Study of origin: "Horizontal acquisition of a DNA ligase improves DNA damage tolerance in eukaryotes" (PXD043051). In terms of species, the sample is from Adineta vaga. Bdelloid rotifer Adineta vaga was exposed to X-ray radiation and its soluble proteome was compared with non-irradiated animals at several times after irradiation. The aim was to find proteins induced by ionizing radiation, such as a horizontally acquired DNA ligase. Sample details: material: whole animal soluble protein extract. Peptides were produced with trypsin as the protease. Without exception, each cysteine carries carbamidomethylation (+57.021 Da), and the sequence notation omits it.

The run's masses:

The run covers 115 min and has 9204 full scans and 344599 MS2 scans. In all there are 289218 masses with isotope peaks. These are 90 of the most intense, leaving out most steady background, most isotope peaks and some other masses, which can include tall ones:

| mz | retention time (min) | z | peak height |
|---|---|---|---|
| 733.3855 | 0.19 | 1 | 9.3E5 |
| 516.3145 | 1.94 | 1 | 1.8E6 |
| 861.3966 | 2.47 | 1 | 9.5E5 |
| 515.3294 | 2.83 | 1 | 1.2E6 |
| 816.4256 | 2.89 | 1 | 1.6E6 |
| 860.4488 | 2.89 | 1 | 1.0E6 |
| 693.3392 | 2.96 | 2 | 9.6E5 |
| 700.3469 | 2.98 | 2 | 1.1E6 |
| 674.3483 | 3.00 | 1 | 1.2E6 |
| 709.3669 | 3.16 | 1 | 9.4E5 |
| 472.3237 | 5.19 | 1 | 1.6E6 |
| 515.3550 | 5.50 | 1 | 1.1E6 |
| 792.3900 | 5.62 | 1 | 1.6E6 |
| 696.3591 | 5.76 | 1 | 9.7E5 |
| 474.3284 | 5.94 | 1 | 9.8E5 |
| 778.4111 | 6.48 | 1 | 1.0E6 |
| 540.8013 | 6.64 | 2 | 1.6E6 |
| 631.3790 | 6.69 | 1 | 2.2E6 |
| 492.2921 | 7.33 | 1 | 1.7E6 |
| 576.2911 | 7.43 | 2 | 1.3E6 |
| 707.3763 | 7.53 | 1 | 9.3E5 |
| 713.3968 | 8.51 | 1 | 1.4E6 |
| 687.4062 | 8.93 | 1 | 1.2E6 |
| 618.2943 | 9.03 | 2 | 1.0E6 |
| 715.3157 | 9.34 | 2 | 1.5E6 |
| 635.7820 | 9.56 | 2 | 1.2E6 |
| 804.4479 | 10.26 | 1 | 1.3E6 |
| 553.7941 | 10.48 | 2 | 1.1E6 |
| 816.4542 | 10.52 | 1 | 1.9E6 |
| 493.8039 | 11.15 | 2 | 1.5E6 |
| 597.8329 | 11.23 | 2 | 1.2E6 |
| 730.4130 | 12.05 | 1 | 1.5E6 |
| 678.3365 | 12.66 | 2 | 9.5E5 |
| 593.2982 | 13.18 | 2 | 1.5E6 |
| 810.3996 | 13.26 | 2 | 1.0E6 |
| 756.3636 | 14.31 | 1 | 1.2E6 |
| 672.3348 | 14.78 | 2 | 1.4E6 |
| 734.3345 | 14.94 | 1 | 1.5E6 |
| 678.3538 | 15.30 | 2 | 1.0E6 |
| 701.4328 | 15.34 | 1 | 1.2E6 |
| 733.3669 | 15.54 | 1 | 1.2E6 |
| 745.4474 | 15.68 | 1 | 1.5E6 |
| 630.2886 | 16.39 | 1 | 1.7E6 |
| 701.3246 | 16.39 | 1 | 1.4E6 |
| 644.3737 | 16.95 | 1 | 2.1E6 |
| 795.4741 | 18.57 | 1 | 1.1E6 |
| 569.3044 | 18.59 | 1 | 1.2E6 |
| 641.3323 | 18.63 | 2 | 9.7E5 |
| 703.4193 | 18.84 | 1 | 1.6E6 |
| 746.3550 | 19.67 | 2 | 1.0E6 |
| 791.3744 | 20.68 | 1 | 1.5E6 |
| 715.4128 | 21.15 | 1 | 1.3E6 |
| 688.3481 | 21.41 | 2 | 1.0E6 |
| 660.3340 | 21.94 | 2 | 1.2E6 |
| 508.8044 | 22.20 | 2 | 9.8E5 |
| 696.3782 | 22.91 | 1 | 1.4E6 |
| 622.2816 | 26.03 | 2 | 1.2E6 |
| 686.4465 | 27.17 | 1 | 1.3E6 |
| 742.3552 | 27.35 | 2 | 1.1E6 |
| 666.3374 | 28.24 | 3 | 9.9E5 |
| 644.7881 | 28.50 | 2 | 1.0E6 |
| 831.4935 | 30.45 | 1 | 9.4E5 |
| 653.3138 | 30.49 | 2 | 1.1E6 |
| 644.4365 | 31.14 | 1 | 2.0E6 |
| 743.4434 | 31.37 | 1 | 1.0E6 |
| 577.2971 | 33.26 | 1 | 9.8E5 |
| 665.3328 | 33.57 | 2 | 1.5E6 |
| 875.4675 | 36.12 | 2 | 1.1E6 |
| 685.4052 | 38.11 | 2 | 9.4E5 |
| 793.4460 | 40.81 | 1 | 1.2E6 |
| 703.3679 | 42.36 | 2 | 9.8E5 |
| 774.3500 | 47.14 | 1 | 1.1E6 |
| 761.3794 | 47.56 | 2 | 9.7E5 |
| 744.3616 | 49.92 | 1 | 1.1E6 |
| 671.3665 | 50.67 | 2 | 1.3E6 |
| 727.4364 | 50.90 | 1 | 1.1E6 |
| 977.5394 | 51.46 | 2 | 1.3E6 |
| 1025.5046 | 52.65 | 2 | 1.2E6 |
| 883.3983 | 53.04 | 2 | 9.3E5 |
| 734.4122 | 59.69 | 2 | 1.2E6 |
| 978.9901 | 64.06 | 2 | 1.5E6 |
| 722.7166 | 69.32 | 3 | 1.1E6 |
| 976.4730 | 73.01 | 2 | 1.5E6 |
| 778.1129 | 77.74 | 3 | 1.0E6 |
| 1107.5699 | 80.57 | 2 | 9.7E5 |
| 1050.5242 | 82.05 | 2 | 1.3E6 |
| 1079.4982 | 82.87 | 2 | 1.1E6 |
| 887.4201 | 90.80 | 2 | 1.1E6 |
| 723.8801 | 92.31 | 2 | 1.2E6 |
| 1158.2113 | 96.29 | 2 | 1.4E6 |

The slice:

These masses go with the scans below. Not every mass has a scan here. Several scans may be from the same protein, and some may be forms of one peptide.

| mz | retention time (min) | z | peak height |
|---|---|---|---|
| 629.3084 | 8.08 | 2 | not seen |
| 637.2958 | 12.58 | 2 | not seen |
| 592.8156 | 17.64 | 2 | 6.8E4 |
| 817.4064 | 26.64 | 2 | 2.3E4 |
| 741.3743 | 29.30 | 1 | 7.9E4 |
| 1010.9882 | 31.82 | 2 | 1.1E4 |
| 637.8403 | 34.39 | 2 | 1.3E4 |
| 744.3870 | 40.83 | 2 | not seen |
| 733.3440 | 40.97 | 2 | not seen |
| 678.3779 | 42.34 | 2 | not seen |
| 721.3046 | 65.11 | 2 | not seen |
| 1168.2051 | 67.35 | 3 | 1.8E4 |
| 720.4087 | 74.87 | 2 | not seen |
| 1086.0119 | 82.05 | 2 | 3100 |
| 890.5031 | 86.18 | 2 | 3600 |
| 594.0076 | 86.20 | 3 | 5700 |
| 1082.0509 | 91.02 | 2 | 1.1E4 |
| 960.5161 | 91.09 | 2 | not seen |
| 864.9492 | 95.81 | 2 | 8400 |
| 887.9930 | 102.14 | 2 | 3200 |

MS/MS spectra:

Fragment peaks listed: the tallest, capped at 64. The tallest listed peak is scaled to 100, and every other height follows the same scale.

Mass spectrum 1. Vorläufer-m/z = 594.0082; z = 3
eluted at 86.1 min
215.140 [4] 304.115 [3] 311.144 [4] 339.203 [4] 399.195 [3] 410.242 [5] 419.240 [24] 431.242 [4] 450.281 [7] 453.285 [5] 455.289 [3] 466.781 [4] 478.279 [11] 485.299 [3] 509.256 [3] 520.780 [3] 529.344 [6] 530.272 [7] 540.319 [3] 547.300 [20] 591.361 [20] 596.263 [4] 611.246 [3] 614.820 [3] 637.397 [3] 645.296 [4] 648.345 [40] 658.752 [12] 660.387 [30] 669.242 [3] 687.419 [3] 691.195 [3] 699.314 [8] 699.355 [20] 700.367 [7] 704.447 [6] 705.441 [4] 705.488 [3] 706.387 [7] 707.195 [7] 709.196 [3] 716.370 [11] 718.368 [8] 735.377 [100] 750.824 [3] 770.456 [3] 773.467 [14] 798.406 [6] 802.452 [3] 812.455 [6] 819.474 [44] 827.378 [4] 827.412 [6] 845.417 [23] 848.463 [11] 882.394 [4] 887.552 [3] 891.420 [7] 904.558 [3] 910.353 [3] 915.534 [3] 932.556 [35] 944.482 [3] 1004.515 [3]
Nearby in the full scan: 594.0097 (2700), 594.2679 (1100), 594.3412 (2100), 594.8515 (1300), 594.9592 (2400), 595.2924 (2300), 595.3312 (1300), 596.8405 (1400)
Assignment: LNIHIIDLLSTQFPR (confidence 99%)
Fragment ions: 735.38 (y6), 819.47 (b7), 648.35 (y5), 932.56 (b8), 419.24 (y3), 591.36 (b5), 547.30 (y4), 478.28 (b4), 848.46 (y7), 530.27 (y4-NH3), 450.28 (a4), 704.45 (b6), 410.24 (b7++), 466.78 (b8++), 904.56 (a8), 802.45 (b7-NH3), 455.29 (internal-IIDL), 915.53 (b8-NH3), 687.42 (b6-NH3)

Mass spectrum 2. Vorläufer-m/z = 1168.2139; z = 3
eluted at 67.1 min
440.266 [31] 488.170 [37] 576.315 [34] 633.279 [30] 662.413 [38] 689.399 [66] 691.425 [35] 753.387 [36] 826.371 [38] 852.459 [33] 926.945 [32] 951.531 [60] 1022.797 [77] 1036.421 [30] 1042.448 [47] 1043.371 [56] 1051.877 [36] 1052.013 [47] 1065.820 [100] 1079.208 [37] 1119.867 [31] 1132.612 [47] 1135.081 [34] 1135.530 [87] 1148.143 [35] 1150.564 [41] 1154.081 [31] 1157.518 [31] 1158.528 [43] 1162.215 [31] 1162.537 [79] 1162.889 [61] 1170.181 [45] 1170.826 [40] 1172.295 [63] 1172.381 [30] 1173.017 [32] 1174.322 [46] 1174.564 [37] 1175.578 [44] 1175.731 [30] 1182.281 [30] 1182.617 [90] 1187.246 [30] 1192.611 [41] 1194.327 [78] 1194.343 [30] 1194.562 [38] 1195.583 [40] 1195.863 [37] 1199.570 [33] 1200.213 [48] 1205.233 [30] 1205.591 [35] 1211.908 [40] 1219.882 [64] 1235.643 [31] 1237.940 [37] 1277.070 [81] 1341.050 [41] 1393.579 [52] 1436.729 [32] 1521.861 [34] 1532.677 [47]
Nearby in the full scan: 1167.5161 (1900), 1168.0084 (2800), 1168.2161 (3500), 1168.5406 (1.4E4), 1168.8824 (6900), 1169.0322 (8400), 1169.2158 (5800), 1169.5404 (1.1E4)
Assignment: unassigned

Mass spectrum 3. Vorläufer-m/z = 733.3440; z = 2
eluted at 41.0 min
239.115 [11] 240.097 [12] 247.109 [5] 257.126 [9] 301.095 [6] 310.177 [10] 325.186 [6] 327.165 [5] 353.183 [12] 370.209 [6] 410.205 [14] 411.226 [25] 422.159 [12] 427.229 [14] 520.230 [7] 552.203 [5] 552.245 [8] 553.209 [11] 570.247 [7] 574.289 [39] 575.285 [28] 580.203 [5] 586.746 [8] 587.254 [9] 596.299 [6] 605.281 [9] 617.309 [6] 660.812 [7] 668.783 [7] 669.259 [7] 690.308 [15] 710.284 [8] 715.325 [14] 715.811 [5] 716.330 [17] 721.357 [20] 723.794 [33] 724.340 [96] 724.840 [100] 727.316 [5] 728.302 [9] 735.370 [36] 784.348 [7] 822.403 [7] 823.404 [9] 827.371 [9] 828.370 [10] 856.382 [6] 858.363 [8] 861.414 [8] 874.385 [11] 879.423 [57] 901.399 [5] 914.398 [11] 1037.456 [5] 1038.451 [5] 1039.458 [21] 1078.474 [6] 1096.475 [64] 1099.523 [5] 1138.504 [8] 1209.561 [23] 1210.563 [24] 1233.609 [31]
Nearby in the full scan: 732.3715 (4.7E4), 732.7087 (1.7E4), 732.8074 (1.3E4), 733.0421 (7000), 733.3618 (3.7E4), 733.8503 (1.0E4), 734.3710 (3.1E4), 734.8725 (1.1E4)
Assignment: QQLGCGTFYTYK (confidence 50%); or QQIGCGTFYTYK (confidence 50%)
Mass alone cannot separate the I and L versions.
Fragment ions, taking the likeliest candidate: 724.84 (prec-NH3++), 724.34 (prec-H2O++), 1096.48 (y9), 879.42 (y7), 574.29 (y4), 411.23 (y3), 1210.56 (y10 13C), 1209.56 (y10), 1039.46 (y8), 721.36 (y5), 427.23 (b4), 410.21 (b4-NH3), 353.18 (b3-NH3), 240.10 (b2-NH3), 239.12 (b2-H2O), 874.39 (b8-H2O), 310.18 (y2), 728.30 (b7-NH3), 257.13 (b2), 605.28 (y10++), 587.25 (b5), 861.41 (y7-H2O), 1138.50 (b10-H2O), 822.40 (y6), 520.23 (y8++), 370.21 (b3), 1078.47 (y9-H2O), 1038.45 (b9-NH3), 1037.46 (b9-H2O), 727.32 (b7-H2O)

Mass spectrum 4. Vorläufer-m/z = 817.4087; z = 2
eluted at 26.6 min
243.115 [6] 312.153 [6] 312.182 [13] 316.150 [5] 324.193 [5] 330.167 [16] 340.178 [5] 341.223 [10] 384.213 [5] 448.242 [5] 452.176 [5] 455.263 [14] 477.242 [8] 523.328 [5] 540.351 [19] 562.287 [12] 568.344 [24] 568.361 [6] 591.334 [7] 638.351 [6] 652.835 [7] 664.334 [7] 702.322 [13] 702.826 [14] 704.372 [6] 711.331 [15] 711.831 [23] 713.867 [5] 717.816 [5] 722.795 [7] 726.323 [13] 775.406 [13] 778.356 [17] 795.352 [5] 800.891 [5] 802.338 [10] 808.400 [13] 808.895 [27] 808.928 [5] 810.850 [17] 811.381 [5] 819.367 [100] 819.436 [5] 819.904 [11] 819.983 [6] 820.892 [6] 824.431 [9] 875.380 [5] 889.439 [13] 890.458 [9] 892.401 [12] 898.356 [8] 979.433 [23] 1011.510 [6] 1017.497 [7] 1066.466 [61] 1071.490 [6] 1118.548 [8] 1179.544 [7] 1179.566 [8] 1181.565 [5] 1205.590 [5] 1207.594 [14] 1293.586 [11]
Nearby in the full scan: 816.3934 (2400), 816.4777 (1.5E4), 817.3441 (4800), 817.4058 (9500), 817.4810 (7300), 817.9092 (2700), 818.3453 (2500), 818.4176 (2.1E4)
Assignment: LVQNLSSNDTNDVSK (confidence 99%)
Fragment ions: 1066.47 (y10), 808.90 (prec-NH3++), 568.34 (b5), 711.83 (y13++ 13C), 979.43 (y9), 540.35 (a5), 778.36 (y7), 711.33 (y13++), 455.26 (b4), 702.83 (y13-NH3++), 808.40 (prec-H2O++), 702.32 (y13-H2O++), 562.29 (y5), 892.40 (y8), 1293.59 (y12), 341.22 (b3), 1179.54 (y11), 638.35 (b6-NH3), 875.38 (y8-NH3), 448.24 (y4), 324.19 (b3-NH3)

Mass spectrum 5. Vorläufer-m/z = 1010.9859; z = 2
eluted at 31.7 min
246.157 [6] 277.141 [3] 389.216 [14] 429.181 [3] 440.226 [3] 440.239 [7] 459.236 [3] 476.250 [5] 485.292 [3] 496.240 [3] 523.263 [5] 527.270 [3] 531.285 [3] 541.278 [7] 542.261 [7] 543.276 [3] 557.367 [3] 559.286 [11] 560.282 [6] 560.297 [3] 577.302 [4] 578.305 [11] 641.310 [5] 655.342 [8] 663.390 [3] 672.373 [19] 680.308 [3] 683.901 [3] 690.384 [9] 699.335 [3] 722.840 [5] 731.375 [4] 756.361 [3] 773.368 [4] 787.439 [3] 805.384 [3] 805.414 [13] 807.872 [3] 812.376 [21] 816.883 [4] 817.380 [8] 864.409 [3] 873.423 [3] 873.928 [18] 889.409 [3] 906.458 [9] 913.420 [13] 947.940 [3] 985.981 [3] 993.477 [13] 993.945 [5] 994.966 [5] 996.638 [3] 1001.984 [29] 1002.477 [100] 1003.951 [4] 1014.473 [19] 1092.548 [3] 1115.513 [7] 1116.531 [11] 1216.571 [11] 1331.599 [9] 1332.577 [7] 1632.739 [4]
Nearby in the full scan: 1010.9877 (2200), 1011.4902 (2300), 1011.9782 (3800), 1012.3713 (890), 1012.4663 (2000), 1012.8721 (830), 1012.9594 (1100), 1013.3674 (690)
Assignment: unknown

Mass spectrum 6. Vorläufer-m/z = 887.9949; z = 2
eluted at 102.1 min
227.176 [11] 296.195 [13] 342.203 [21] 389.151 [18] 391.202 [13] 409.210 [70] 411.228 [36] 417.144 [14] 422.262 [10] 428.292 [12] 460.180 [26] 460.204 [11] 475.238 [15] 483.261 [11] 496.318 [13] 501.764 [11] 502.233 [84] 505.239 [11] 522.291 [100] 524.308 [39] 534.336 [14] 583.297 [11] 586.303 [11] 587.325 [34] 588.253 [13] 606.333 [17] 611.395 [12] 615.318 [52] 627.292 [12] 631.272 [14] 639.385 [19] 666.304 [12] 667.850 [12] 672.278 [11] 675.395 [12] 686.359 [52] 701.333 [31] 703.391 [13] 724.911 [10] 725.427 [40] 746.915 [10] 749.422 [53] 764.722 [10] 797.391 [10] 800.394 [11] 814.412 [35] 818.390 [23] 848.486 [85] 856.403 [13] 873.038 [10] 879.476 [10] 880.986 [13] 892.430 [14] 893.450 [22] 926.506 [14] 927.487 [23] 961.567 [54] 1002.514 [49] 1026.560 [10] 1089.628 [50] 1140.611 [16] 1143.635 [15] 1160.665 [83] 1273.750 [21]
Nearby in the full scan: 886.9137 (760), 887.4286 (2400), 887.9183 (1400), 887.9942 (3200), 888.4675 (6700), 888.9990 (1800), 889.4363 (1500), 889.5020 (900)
Assignment: LLDCIAQLVNIIFDK (confidence 99%)
Fragment ions: 522.29 (y4), 848.49 (y7), 502.23 (b4), 1160.67 (y10), 409.21 (y3), 961.57 (y8), 749.42 (y6), 686.36 (b6), 615.32 (b5), 1089.63 (y9), 814.41 (b7), 587.33 (a5), 927.49 (b8), 342.20 (b3), 1273.75 (y11), 389.15 (internal-LDC), 1140.61 (b10), 1143.64 (y10-NH3), 391.20 (y3-H2O), 227.18 (b2), 879.48 (prec-NH3++), 797.39 (b7-NH3), 1026.56 (b9)

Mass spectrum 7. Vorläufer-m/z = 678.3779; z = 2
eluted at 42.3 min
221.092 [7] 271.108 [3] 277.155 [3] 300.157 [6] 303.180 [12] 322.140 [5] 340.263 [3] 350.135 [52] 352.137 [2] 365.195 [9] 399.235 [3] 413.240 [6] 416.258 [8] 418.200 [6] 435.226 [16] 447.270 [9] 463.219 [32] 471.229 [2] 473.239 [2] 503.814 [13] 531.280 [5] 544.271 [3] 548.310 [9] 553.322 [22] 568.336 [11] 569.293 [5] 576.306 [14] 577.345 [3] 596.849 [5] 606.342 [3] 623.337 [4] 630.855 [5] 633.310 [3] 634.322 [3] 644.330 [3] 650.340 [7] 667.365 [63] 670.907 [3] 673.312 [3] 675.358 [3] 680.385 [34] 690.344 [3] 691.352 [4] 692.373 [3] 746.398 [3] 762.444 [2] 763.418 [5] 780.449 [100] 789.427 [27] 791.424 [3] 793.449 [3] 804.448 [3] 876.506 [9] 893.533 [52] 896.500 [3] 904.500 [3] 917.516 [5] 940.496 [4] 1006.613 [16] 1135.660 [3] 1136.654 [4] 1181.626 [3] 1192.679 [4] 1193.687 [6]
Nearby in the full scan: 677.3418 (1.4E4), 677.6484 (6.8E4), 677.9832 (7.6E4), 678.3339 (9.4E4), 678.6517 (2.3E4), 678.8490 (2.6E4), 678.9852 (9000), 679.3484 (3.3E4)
Assignment: YGELIINHLQR (confidence 99%)
Fragment ions: 780.45 (y6), 667.37 (y5), 893.53 (y7), 350.14 (b3), 463.22 (b4), 553.32 (y4), 435.23 (a4), 1006.61 (y8), 576.31 (b5), 503.81 (y8++), 303.18 (y2), 568.34 (y9++), 447.27 (y7++), 548.31 (a5), 365.20 (internal-INH), 876.51 (y7-NH3), 416.26 (y3), 221.09 (b2), 650.34 (y5-NH3), 300.16 (internal-GEL), 1193.69 (y10 13C), 413.24 (internal-GELI), 322.14 (a3), 763.42 (y6-NH3), 596.85 (y10++), 940.50 (b8), 1192.68 (y10), 1136.65 (y9 13C), 1181.63 (b10), 399.24 (y3-NH3), 340.26 (internal-LII), 1135.66 (y9)

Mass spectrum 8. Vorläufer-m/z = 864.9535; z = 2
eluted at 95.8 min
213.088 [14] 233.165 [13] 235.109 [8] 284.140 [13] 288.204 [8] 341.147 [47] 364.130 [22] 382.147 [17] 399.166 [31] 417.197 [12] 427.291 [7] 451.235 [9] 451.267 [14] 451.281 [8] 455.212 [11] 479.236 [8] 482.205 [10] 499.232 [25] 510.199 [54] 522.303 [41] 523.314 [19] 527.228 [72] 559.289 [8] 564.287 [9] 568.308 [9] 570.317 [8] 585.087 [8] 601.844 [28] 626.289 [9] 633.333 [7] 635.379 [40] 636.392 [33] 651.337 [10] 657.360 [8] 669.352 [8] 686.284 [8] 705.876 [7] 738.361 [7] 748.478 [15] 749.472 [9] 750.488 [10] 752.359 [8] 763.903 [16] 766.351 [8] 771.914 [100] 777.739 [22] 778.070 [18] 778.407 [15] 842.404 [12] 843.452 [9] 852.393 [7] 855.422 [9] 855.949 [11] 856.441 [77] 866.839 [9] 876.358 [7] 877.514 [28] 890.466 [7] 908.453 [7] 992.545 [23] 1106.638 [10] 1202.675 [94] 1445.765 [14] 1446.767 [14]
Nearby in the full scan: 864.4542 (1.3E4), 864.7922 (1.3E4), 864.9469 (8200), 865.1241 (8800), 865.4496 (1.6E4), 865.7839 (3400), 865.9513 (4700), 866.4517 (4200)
Assignment: WPDQPLDEIIAYIR (confidence 99%)
Fragment ions: 771.91 (y13++), 1202.68 (y10), 856.44 (prec-NH3++), 527.23 (b4), 510.20 (b4-NH3), 341.15 (internal-PDQ), 522.30 (y4), 635.38 (y5), 399.17 (b3), 601.84 (y10++), 877.51 (y7), 499.23 (a4), 992.55 (y8), 748.48 (y6), 213.09 (internal-PD), 1446.77 (y12 13C), 451.27 (y3), 1445.77 (y12), 284.14 (b2), 855.95 (prec-H2O++), 455.21 (internal-PLDE), 288.20 (y2), 657.36 (y11-NH3++), 235.11 (internal-AY), 852.39 (b7)

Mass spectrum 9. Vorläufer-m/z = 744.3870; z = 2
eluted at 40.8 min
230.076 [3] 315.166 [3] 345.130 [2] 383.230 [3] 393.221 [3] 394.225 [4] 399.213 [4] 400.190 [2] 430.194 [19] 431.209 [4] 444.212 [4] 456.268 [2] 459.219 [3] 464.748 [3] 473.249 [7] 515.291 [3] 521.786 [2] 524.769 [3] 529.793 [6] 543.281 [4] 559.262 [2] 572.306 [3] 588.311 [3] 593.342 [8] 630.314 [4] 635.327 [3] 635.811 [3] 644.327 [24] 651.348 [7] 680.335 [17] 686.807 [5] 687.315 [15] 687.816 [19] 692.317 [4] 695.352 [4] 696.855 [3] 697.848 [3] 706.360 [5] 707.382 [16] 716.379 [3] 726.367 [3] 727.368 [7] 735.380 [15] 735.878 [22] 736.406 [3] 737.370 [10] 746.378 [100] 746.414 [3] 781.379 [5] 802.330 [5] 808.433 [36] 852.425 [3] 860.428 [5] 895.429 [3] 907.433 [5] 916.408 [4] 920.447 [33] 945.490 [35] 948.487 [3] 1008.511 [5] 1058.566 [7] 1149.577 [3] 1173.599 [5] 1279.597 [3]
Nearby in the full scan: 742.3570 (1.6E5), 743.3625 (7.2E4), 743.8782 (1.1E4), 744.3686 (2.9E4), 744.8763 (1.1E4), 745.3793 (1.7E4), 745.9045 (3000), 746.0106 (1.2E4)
Assignment: SINDLHTNSIAFR (confidence 99%)
Fragment ions: 808.43 (y7), 945.49 (y8), 644.33 (y11++), 735.88 (prec-NH3++), 430.19 (b4), 680.34 (b6), 707.38 (y6), 735.38 (prec-H2O++), 593.34 (y5), 473.25 (y8++), 1058.57 (y9), 529.79 (y9++), 781.38 (b7), 1173.60 (y10), 543.28 (b5), 393.22 (y3), 635.81 (y11-NH3++), 895.43 (b8), 315.17 (b3), 230.08 (internal-ND), 635.33 (y11-H2O++)

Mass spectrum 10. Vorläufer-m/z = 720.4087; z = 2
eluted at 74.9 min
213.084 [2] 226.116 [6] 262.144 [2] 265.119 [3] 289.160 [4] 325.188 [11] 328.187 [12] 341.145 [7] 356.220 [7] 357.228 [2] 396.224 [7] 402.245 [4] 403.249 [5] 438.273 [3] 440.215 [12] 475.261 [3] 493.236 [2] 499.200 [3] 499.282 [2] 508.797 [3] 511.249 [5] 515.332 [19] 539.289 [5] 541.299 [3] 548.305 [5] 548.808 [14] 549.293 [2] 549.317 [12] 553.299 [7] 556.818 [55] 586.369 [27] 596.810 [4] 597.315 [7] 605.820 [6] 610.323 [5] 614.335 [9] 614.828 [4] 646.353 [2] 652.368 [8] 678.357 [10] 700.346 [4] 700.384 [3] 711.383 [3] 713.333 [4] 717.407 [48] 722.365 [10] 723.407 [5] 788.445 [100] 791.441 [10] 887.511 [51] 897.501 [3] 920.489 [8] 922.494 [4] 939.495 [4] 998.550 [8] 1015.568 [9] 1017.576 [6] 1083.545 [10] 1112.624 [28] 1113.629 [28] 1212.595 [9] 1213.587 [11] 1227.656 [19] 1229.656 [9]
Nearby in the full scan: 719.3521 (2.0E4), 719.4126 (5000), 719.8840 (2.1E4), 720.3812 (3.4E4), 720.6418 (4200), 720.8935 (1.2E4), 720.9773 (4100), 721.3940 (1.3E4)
Assignment: IVDPQVAMALLNR (confidence 99%)
Fragment ions: 788.45 (y7), 556.82 (y10++), 887.51 (y8), 717.41 (y6), 1113.63 (y10 13C), 1112.62 (y10), 586.37 (y5), 1227.66 (y11), 515.33 (y4), 440.22 (internal-VDPQ), 328.19 (b3), 325.19 (internal-PQV), 614.34 (y11++), 1015.57 (y9), 652.37 (b6), 998.55 (y9-NH3), 396.22 (internal-PQVA), 553.30 (b5), 341.15 (internal-DPQ), 605.82 (y11-NH3++), 548.31 (y10-NH3++), 723.41 (b7), 402.25 (y3), 289.16 (y2), 700.38 (y6-NH3)

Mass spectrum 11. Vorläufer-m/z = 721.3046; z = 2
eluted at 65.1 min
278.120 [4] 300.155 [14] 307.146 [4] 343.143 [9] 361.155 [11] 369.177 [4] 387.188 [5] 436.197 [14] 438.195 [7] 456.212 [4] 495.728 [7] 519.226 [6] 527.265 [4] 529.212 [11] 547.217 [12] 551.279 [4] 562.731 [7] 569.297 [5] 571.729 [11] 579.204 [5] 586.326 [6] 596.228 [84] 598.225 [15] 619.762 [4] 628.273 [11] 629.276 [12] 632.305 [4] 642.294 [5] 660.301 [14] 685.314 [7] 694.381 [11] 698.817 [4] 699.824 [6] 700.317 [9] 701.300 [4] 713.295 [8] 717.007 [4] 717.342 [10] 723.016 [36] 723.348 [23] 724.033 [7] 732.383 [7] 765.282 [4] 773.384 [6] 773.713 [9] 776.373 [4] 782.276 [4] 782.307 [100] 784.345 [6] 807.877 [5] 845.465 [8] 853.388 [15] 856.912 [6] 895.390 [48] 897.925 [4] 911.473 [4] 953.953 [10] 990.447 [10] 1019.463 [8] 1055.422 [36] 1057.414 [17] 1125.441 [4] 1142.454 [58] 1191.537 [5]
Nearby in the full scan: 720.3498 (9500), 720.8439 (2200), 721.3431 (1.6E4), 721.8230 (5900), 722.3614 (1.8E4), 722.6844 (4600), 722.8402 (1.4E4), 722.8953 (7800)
Assignment: DALSCLWCCTR (confidence 99%)
Fragment ions: 782.31 (y5), 596.23 (y4), 1142.45 (y8), 895.39 (y6), 1055.42 (y7), 436.20 (y3), 300.16 (b3), 660.30 (b6), 547.22 (b5), 571.73 (y8++), 628.27 (y9++), 529.21 (b5-H2O), 361.16 (internal-LSC), 343.14 (internal-LSC-H2O), 562.73 (y8-H2O++), 519.23 (a5), 579.20 (y4-NH3), 387.19 (b4), 642.29 (b6-H2O), 632.31 (a6), 369.18 (b4-H2O), 765.28 (y5-NH3), 619.76 (y9-NH3++)

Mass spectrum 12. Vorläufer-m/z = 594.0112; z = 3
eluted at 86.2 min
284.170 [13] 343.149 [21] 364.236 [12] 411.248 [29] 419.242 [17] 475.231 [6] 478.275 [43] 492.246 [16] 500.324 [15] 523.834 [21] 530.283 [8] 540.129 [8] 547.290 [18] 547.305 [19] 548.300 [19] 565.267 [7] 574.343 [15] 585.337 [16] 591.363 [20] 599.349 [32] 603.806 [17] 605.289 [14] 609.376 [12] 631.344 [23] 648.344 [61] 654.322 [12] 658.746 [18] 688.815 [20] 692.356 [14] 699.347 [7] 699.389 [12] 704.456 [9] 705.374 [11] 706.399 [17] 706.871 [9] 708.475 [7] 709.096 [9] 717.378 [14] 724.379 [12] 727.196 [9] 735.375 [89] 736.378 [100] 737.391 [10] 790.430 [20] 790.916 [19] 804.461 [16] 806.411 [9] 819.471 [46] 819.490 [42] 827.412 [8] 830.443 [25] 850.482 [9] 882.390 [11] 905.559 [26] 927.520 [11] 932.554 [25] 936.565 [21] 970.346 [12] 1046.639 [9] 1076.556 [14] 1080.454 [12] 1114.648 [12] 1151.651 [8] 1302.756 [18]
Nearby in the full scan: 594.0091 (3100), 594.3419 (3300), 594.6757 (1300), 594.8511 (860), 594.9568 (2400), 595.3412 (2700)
Same precursor as scan 1 and at about the same time. Shared peaks include scan 1's b5, b6, b7, b8, y3, y4, y5 and y6.
Assignment: LNIHIIDLLSTQFPR (confidence 99%)
Fragment ions: 735.38 (y6), 648.34 (y5), 819.47 (b7), 478.28 (b4), 830.44 (y7-H2O), 932.55 (b8), 591.36 (b5), 547.31 (y4), 1302.76 (y11), 419.24 (y3), 574.34 (b5-NH3), 1076.56 (y9), 717.38 (y6-H2O), 364.24 (internal-IHI), 1114.65 (b10-H2O), 704.46 (b6), 530.28 (y9-NH3++)

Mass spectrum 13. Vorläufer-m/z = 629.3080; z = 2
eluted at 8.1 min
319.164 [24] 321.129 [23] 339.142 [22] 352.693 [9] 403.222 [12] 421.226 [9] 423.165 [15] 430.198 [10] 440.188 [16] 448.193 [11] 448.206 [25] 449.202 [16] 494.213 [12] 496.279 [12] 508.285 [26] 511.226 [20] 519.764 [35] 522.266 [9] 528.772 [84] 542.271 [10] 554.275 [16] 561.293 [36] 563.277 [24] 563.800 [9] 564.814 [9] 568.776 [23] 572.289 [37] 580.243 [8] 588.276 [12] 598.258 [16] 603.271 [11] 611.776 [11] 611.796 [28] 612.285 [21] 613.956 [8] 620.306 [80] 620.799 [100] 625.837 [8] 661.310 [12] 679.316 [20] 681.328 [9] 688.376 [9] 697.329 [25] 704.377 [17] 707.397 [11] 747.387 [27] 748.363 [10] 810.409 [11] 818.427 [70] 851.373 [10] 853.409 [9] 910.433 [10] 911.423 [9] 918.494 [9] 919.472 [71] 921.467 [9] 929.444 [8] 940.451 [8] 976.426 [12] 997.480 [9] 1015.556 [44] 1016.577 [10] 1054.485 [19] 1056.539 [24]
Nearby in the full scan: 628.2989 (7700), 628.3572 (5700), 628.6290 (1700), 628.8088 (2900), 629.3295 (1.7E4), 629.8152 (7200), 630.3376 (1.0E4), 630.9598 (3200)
Assignment: NSHTASVLEDGK (confidence 99%)
Fragment ions: 620.80 (prec-NH3++), 528.77 (y10++), 620.31 (prec-H2O++), 919.47 (y9), 818.43 (y8), 572.29 (y11++), 561.29 (y5), 519.76 (y10-H2O++), 747.39 (y7), 448.21 (y4), 697.33 (b7), 1056.54 (y10), 319.16 (y3), 563.28 (y11-H2O++), 321.13 (b3-H2O), 339.14 (b3), 511.23 (b5), 679.32 (b7-H2O), 1054.49 (b10), 598.26 (b6), 440.19 (b4), 423.17 (b4-NH3), 810.41 (b8), 430.20 (y4-H2O), 580.24 (b6-H2O)

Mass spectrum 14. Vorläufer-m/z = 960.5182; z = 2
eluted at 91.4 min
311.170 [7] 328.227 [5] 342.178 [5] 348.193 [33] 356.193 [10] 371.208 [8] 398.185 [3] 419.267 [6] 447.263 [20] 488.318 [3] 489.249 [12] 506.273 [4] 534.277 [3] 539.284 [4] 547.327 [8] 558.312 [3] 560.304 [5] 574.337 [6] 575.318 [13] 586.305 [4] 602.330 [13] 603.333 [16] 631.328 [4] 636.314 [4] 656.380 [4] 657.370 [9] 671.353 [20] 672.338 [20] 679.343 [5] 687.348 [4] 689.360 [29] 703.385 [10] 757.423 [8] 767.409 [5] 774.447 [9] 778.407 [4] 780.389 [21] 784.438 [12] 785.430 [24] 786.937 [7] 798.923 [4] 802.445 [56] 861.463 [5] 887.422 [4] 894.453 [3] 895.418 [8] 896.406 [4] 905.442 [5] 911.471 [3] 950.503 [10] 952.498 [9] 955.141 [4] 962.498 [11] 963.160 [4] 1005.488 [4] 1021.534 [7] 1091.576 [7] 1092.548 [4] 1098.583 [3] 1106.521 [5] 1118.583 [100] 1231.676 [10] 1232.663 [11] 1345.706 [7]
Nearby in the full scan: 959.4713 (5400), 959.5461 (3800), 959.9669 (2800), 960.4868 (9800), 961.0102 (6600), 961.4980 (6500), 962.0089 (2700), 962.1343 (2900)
Assignment: SIFVQNIPAGITEDLFR (confidence 99%)
Fragment ions: 1118.58 (y10), 802.45 (b7), 348.19 (b3), 689.36 (b6), 785.43 (b7-NH3), 780.39 (y6), 671.35 (b6-H2O), 672.34 (b6-NH3), 447.26 (b4), 575.32 (b5), 784.44 (b7-H2O), 489.25 (internal-FVQN), 1231.68 (y11), 950.50 (y8), 356.19 (internal-QNI), 774.45 (a7), 547.33 (a5), 1345.71 (y12), 1021.53 (y9), 786.94 (y14++), 419.27 (a4), 679.34 (y5), 342.18 (internal-VQN), 778.41 (y14-NH3++)

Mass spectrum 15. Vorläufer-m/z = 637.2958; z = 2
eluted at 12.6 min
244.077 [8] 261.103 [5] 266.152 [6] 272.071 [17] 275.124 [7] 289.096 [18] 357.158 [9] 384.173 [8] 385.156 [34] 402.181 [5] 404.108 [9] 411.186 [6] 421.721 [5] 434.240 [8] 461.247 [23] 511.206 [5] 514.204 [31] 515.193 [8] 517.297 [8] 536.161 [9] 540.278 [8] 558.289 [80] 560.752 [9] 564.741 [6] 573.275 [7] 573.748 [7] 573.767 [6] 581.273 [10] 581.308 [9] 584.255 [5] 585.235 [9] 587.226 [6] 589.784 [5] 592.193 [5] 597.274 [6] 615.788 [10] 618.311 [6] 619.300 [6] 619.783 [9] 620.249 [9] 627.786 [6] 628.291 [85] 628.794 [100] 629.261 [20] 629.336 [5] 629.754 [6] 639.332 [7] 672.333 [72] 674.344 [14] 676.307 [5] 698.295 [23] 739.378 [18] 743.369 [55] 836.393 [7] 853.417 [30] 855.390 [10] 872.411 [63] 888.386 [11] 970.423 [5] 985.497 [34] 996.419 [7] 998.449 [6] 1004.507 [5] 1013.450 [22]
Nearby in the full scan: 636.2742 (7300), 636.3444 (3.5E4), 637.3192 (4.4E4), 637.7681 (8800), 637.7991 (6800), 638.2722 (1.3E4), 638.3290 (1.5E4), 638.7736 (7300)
Assignment: QCIEANPNEAK (confidence 99%)
Fragment ions: 628.79 (prec-H2O++ 13C), 628.29 (prec-H2O++), 558.29 (y5), 672.33 (y6), 872.41 (y8), 743.37 (y7), 385.16 (b3-NH3), 985.50 (y9), 698.30 (b6-H2O), 289.10 (b2), 272.07 (b2-NH3), 855.39 (y8-NH3), 585.24 (b5-NH3), 540.28 (y5-H2O), 384.17 (b3-H2O), 402.18 (b3), 261.10 (a2), 584.26 (b5-H2O)

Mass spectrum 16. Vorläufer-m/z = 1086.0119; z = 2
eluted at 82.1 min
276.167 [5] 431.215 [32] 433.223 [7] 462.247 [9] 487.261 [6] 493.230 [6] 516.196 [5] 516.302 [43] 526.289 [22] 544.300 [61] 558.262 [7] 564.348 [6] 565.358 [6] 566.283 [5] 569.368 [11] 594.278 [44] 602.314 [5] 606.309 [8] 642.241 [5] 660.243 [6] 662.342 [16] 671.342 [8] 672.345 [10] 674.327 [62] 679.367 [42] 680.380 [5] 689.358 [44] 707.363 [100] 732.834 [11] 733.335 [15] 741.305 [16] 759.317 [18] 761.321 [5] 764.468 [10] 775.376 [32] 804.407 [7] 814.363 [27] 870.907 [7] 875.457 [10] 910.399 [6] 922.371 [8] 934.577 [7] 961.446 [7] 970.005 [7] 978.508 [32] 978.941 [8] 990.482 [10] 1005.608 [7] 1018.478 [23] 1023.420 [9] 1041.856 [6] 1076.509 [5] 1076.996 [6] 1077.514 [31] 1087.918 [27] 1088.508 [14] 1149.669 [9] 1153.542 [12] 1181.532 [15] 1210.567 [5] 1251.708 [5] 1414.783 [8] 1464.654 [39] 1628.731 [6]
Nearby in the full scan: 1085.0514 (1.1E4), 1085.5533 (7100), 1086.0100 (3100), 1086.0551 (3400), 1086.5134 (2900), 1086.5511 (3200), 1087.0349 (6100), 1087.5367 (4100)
Assignment: LTTDIYPADYGWTPDWTR (confidence 99%)
Fragment ions: 707.36 (b6), 674.33 (y5), 544.30 (b5), 689.36 (b6-H2O), 516.30 (a5), 679.37 (a6), 1464.65 (y12), 775.38 (y6), 431.22 (b4), 814.36 (y13++), 1018.48 (y8), 526.29 (b5-H2O), 733.34 (y12++ 13C), 1181.53 (y9), 1153.54 (b10), 732.83 (y12++), 875.46 (b8), 990.48 (b9), 462.25 (y3), 978.94 (y16++), 804.41 (b7), 961.45 (y7), 870.91 (y14++), 493.23 (internal-TDIY), 1077.00 (prec-H2O++), 276.17 (y2), 1210.57 (b11)

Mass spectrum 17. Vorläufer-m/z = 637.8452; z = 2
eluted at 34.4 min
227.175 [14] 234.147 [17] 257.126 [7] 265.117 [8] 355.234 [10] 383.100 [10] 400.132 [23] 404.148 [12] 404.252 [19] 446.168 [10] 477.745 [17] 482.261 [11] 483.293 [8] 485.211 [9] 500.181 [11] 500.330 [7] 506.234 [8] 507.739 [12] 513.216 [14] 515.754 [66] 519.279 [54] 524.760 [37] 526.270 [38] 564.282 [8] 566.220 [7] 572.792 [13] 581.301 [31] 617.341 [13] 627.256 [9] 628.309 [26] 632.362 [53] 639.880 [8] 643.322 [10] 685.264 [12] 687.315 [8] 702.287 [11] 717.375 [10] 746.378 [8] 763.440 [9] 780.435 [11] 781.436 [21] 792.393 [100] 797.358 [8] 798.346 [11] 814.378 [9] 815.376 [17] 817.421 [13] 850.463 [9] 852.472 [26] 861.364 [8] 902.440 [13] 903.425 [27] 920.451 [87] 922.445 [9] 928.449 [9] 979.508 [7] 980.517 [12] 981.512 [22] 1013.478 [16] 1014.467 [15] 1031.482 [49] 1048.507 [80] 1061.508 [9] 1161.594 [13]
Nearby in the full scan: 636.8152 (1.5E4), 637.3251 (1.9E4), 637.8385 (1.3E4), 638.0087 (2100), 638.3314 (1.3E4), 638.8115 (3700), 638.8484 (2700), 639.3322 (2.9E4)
Assignment: IIQQCIDGISK (confidence 99%)
Fragment ions: 792.39 (y7), 920.45 (y8), 1048.51 (y9), 515.75 (y9-H2O++), 519.28 (y5), 632.36 (y6), 1031.48 (y9-NH3), 524.76 (y9++), 581.30 (y10++), 903.43 (y8-NH3), 404.25 (y4), 234.15 (y2), 227.18 (b2), 572.79 (y10-NH3++), 1161.59 (y10), 902.44 (y8-H2O), 446.17 (internal-CIDG), 355.23 (b3), 643.32 (b5), 928.45 (b8), 483.29 (b4), 257.13 (internal-QQ)

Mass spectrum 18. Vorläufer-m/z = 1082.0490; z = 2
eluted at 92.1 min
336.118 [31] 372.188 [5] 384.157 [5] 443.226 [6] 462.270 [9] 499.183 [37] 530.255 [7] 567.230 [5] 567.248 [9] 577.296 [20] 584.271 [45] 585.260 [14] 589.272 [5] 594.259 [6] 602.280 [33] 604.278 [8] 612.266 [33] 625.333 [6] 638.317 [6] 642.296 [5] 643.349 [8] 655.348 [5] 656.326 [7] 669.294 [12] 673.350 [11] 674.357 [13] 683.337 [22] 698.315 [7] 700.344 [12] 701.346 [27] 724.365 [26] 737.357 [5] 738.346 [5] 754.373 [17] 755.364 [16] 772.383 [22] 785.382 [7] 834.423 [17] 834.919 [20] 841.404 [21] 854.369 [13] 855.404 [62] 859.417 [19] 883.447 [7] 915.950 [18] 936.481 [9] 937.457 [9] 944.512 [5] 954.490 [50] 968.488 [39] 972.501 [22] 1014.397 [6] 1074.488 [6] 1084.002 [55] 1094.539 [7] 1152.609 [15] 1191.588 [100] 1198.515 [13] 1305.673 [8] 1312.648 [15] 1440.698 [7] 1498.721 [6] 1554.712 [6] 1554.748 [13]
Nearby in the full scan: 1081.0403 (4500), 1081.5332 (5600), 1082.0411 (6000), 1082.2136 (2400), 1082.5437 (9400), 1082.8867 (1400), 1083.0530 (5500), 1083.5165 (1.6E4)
Assignment: ESISNAVASLPPAQMFELMK (confidence 90%)
Fragment ions: 1191.59 (y10), 954.49 (b10-H2O), 584.27 (b6-H2O), 602.28 (b6), 701.35 (b7), 972.50 (b10), 683.34 (b7-H2O), 772.38 (b8), 841.40 (b9-H2O), 859.42 (b9), 754.37 (b8-H2O), 755.36 (b8-NH3), 673.35 (a7), 1094.54 (y9), 372.19 (internal-SNAV), 944.51 (a10)

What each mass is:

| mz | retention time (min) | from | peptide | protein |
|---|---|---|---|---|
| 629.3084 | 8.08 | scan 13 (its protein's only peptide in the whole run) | NSHTASVLEDGK | Kelch domain protein-like protein (B3G4D7) (rests on one peptide) |
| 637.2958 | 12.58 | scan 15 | QCIEANPNEAK | RRM domain-containing protein (A0A813SQU0) |
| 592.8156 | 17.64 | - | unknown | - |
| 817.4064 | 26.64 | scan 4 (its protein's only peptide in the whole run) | LVQNLSSNDTNDVSK | Uncharacterized protein (A0A814AJN6) (rests on one peptide) |
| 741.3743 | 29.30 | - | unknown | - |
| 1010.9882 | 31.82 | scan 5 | unknown | - |
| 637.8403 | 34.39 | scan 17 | IIQQCIDGISK | Pre-rRNA-processing protein Ipi1 N-terminal domain-containing protein (A0A813Z7G1) |
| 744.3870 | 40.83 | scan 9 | SINDLHTNSIAFR | Pre-rRNA-processing protein Ipi1 N-terminal domain-containing protein (A0A813Z7G1) |
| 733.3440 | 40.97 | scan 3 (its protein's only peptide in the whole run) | QQLGCGTFYTYK (I or L uncertain) | Uncharacterized protein (A0A813R2C0) (rests on one peptide) |
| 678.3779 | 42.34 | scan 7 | YGELIINHLQR | Pre-rRNA-processing protein Ipi1 N-terminal domain-containing protein (A0A813Z7G1) |
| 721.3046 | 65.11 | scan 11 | DALSCLWCCTR | Pre-rRNA-processing protein Ipi1 N-terminal domain-containing protein (A0A813Z7G1) |
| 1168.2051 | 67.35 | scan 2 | unknown | - |
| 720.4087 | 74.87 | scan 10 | IVDPQVAMALLNR | RRM domain-containing protein (A0A813SQU0) |
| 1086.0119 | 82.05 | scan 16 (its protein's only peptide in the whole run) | LTTDIYPADYGWTPDWTR | Choline-sulfatase (A0A813N0J2) (rests on one peptide) |
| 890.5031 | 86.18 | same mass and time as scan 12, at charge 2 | LNIHIIDLLSTQFPR | Pre-rRNA-processing protein Ipi1 N-terminal domain-containing protein (A0A813Z7G1) |
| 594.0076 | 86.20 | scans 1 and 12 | LNIHIIDLLSTQFPR | Pre-rRNA-processing protein Ipi1 N-terminal domain-containing protein (A0A813Z7G1) |
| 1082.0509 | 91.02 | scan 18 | ESISNAVASLPPAQMFELMK | RRM domain-containing protein (A0A813SQU0) |
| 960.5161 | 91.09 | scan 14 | SIFVQNIPAGITEDLFR | RRM domain-containing protein (A0A813SQU0) |
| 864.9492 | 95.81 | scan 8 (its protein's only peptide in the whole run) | WPDQPLDEIIAYIR | Ribosomal RNA-processing protein 8 (A0A818L844) (rests on one peptide) |
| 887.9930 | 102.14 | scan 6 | LLDCIAQLVNIIFDK | a variant or close relative of Pre-rRNA-processing protein Ipi1 N-terminal domain-containing protein (A0A813Z7G1) |

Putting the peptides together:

- Scans 1, 6, 7, 9, 11, 12 and 17: 6 peptides of Pre-rRNA-processing protein Ipi1 N-terminal domain-containing protein (IZO911_LOCUS11913, A0A813Z7G1, Adineta steineri) or of its close relatives.
- Scans 10, 14, 15 and 18: 4 peptides of RRM domain-containing protein (BJG266_LOCUS5113, A0A813SQU0, Adineta steineri). These scans cover residues 12-28, 166-185, 189-199 and 221-233 of its 398 residues.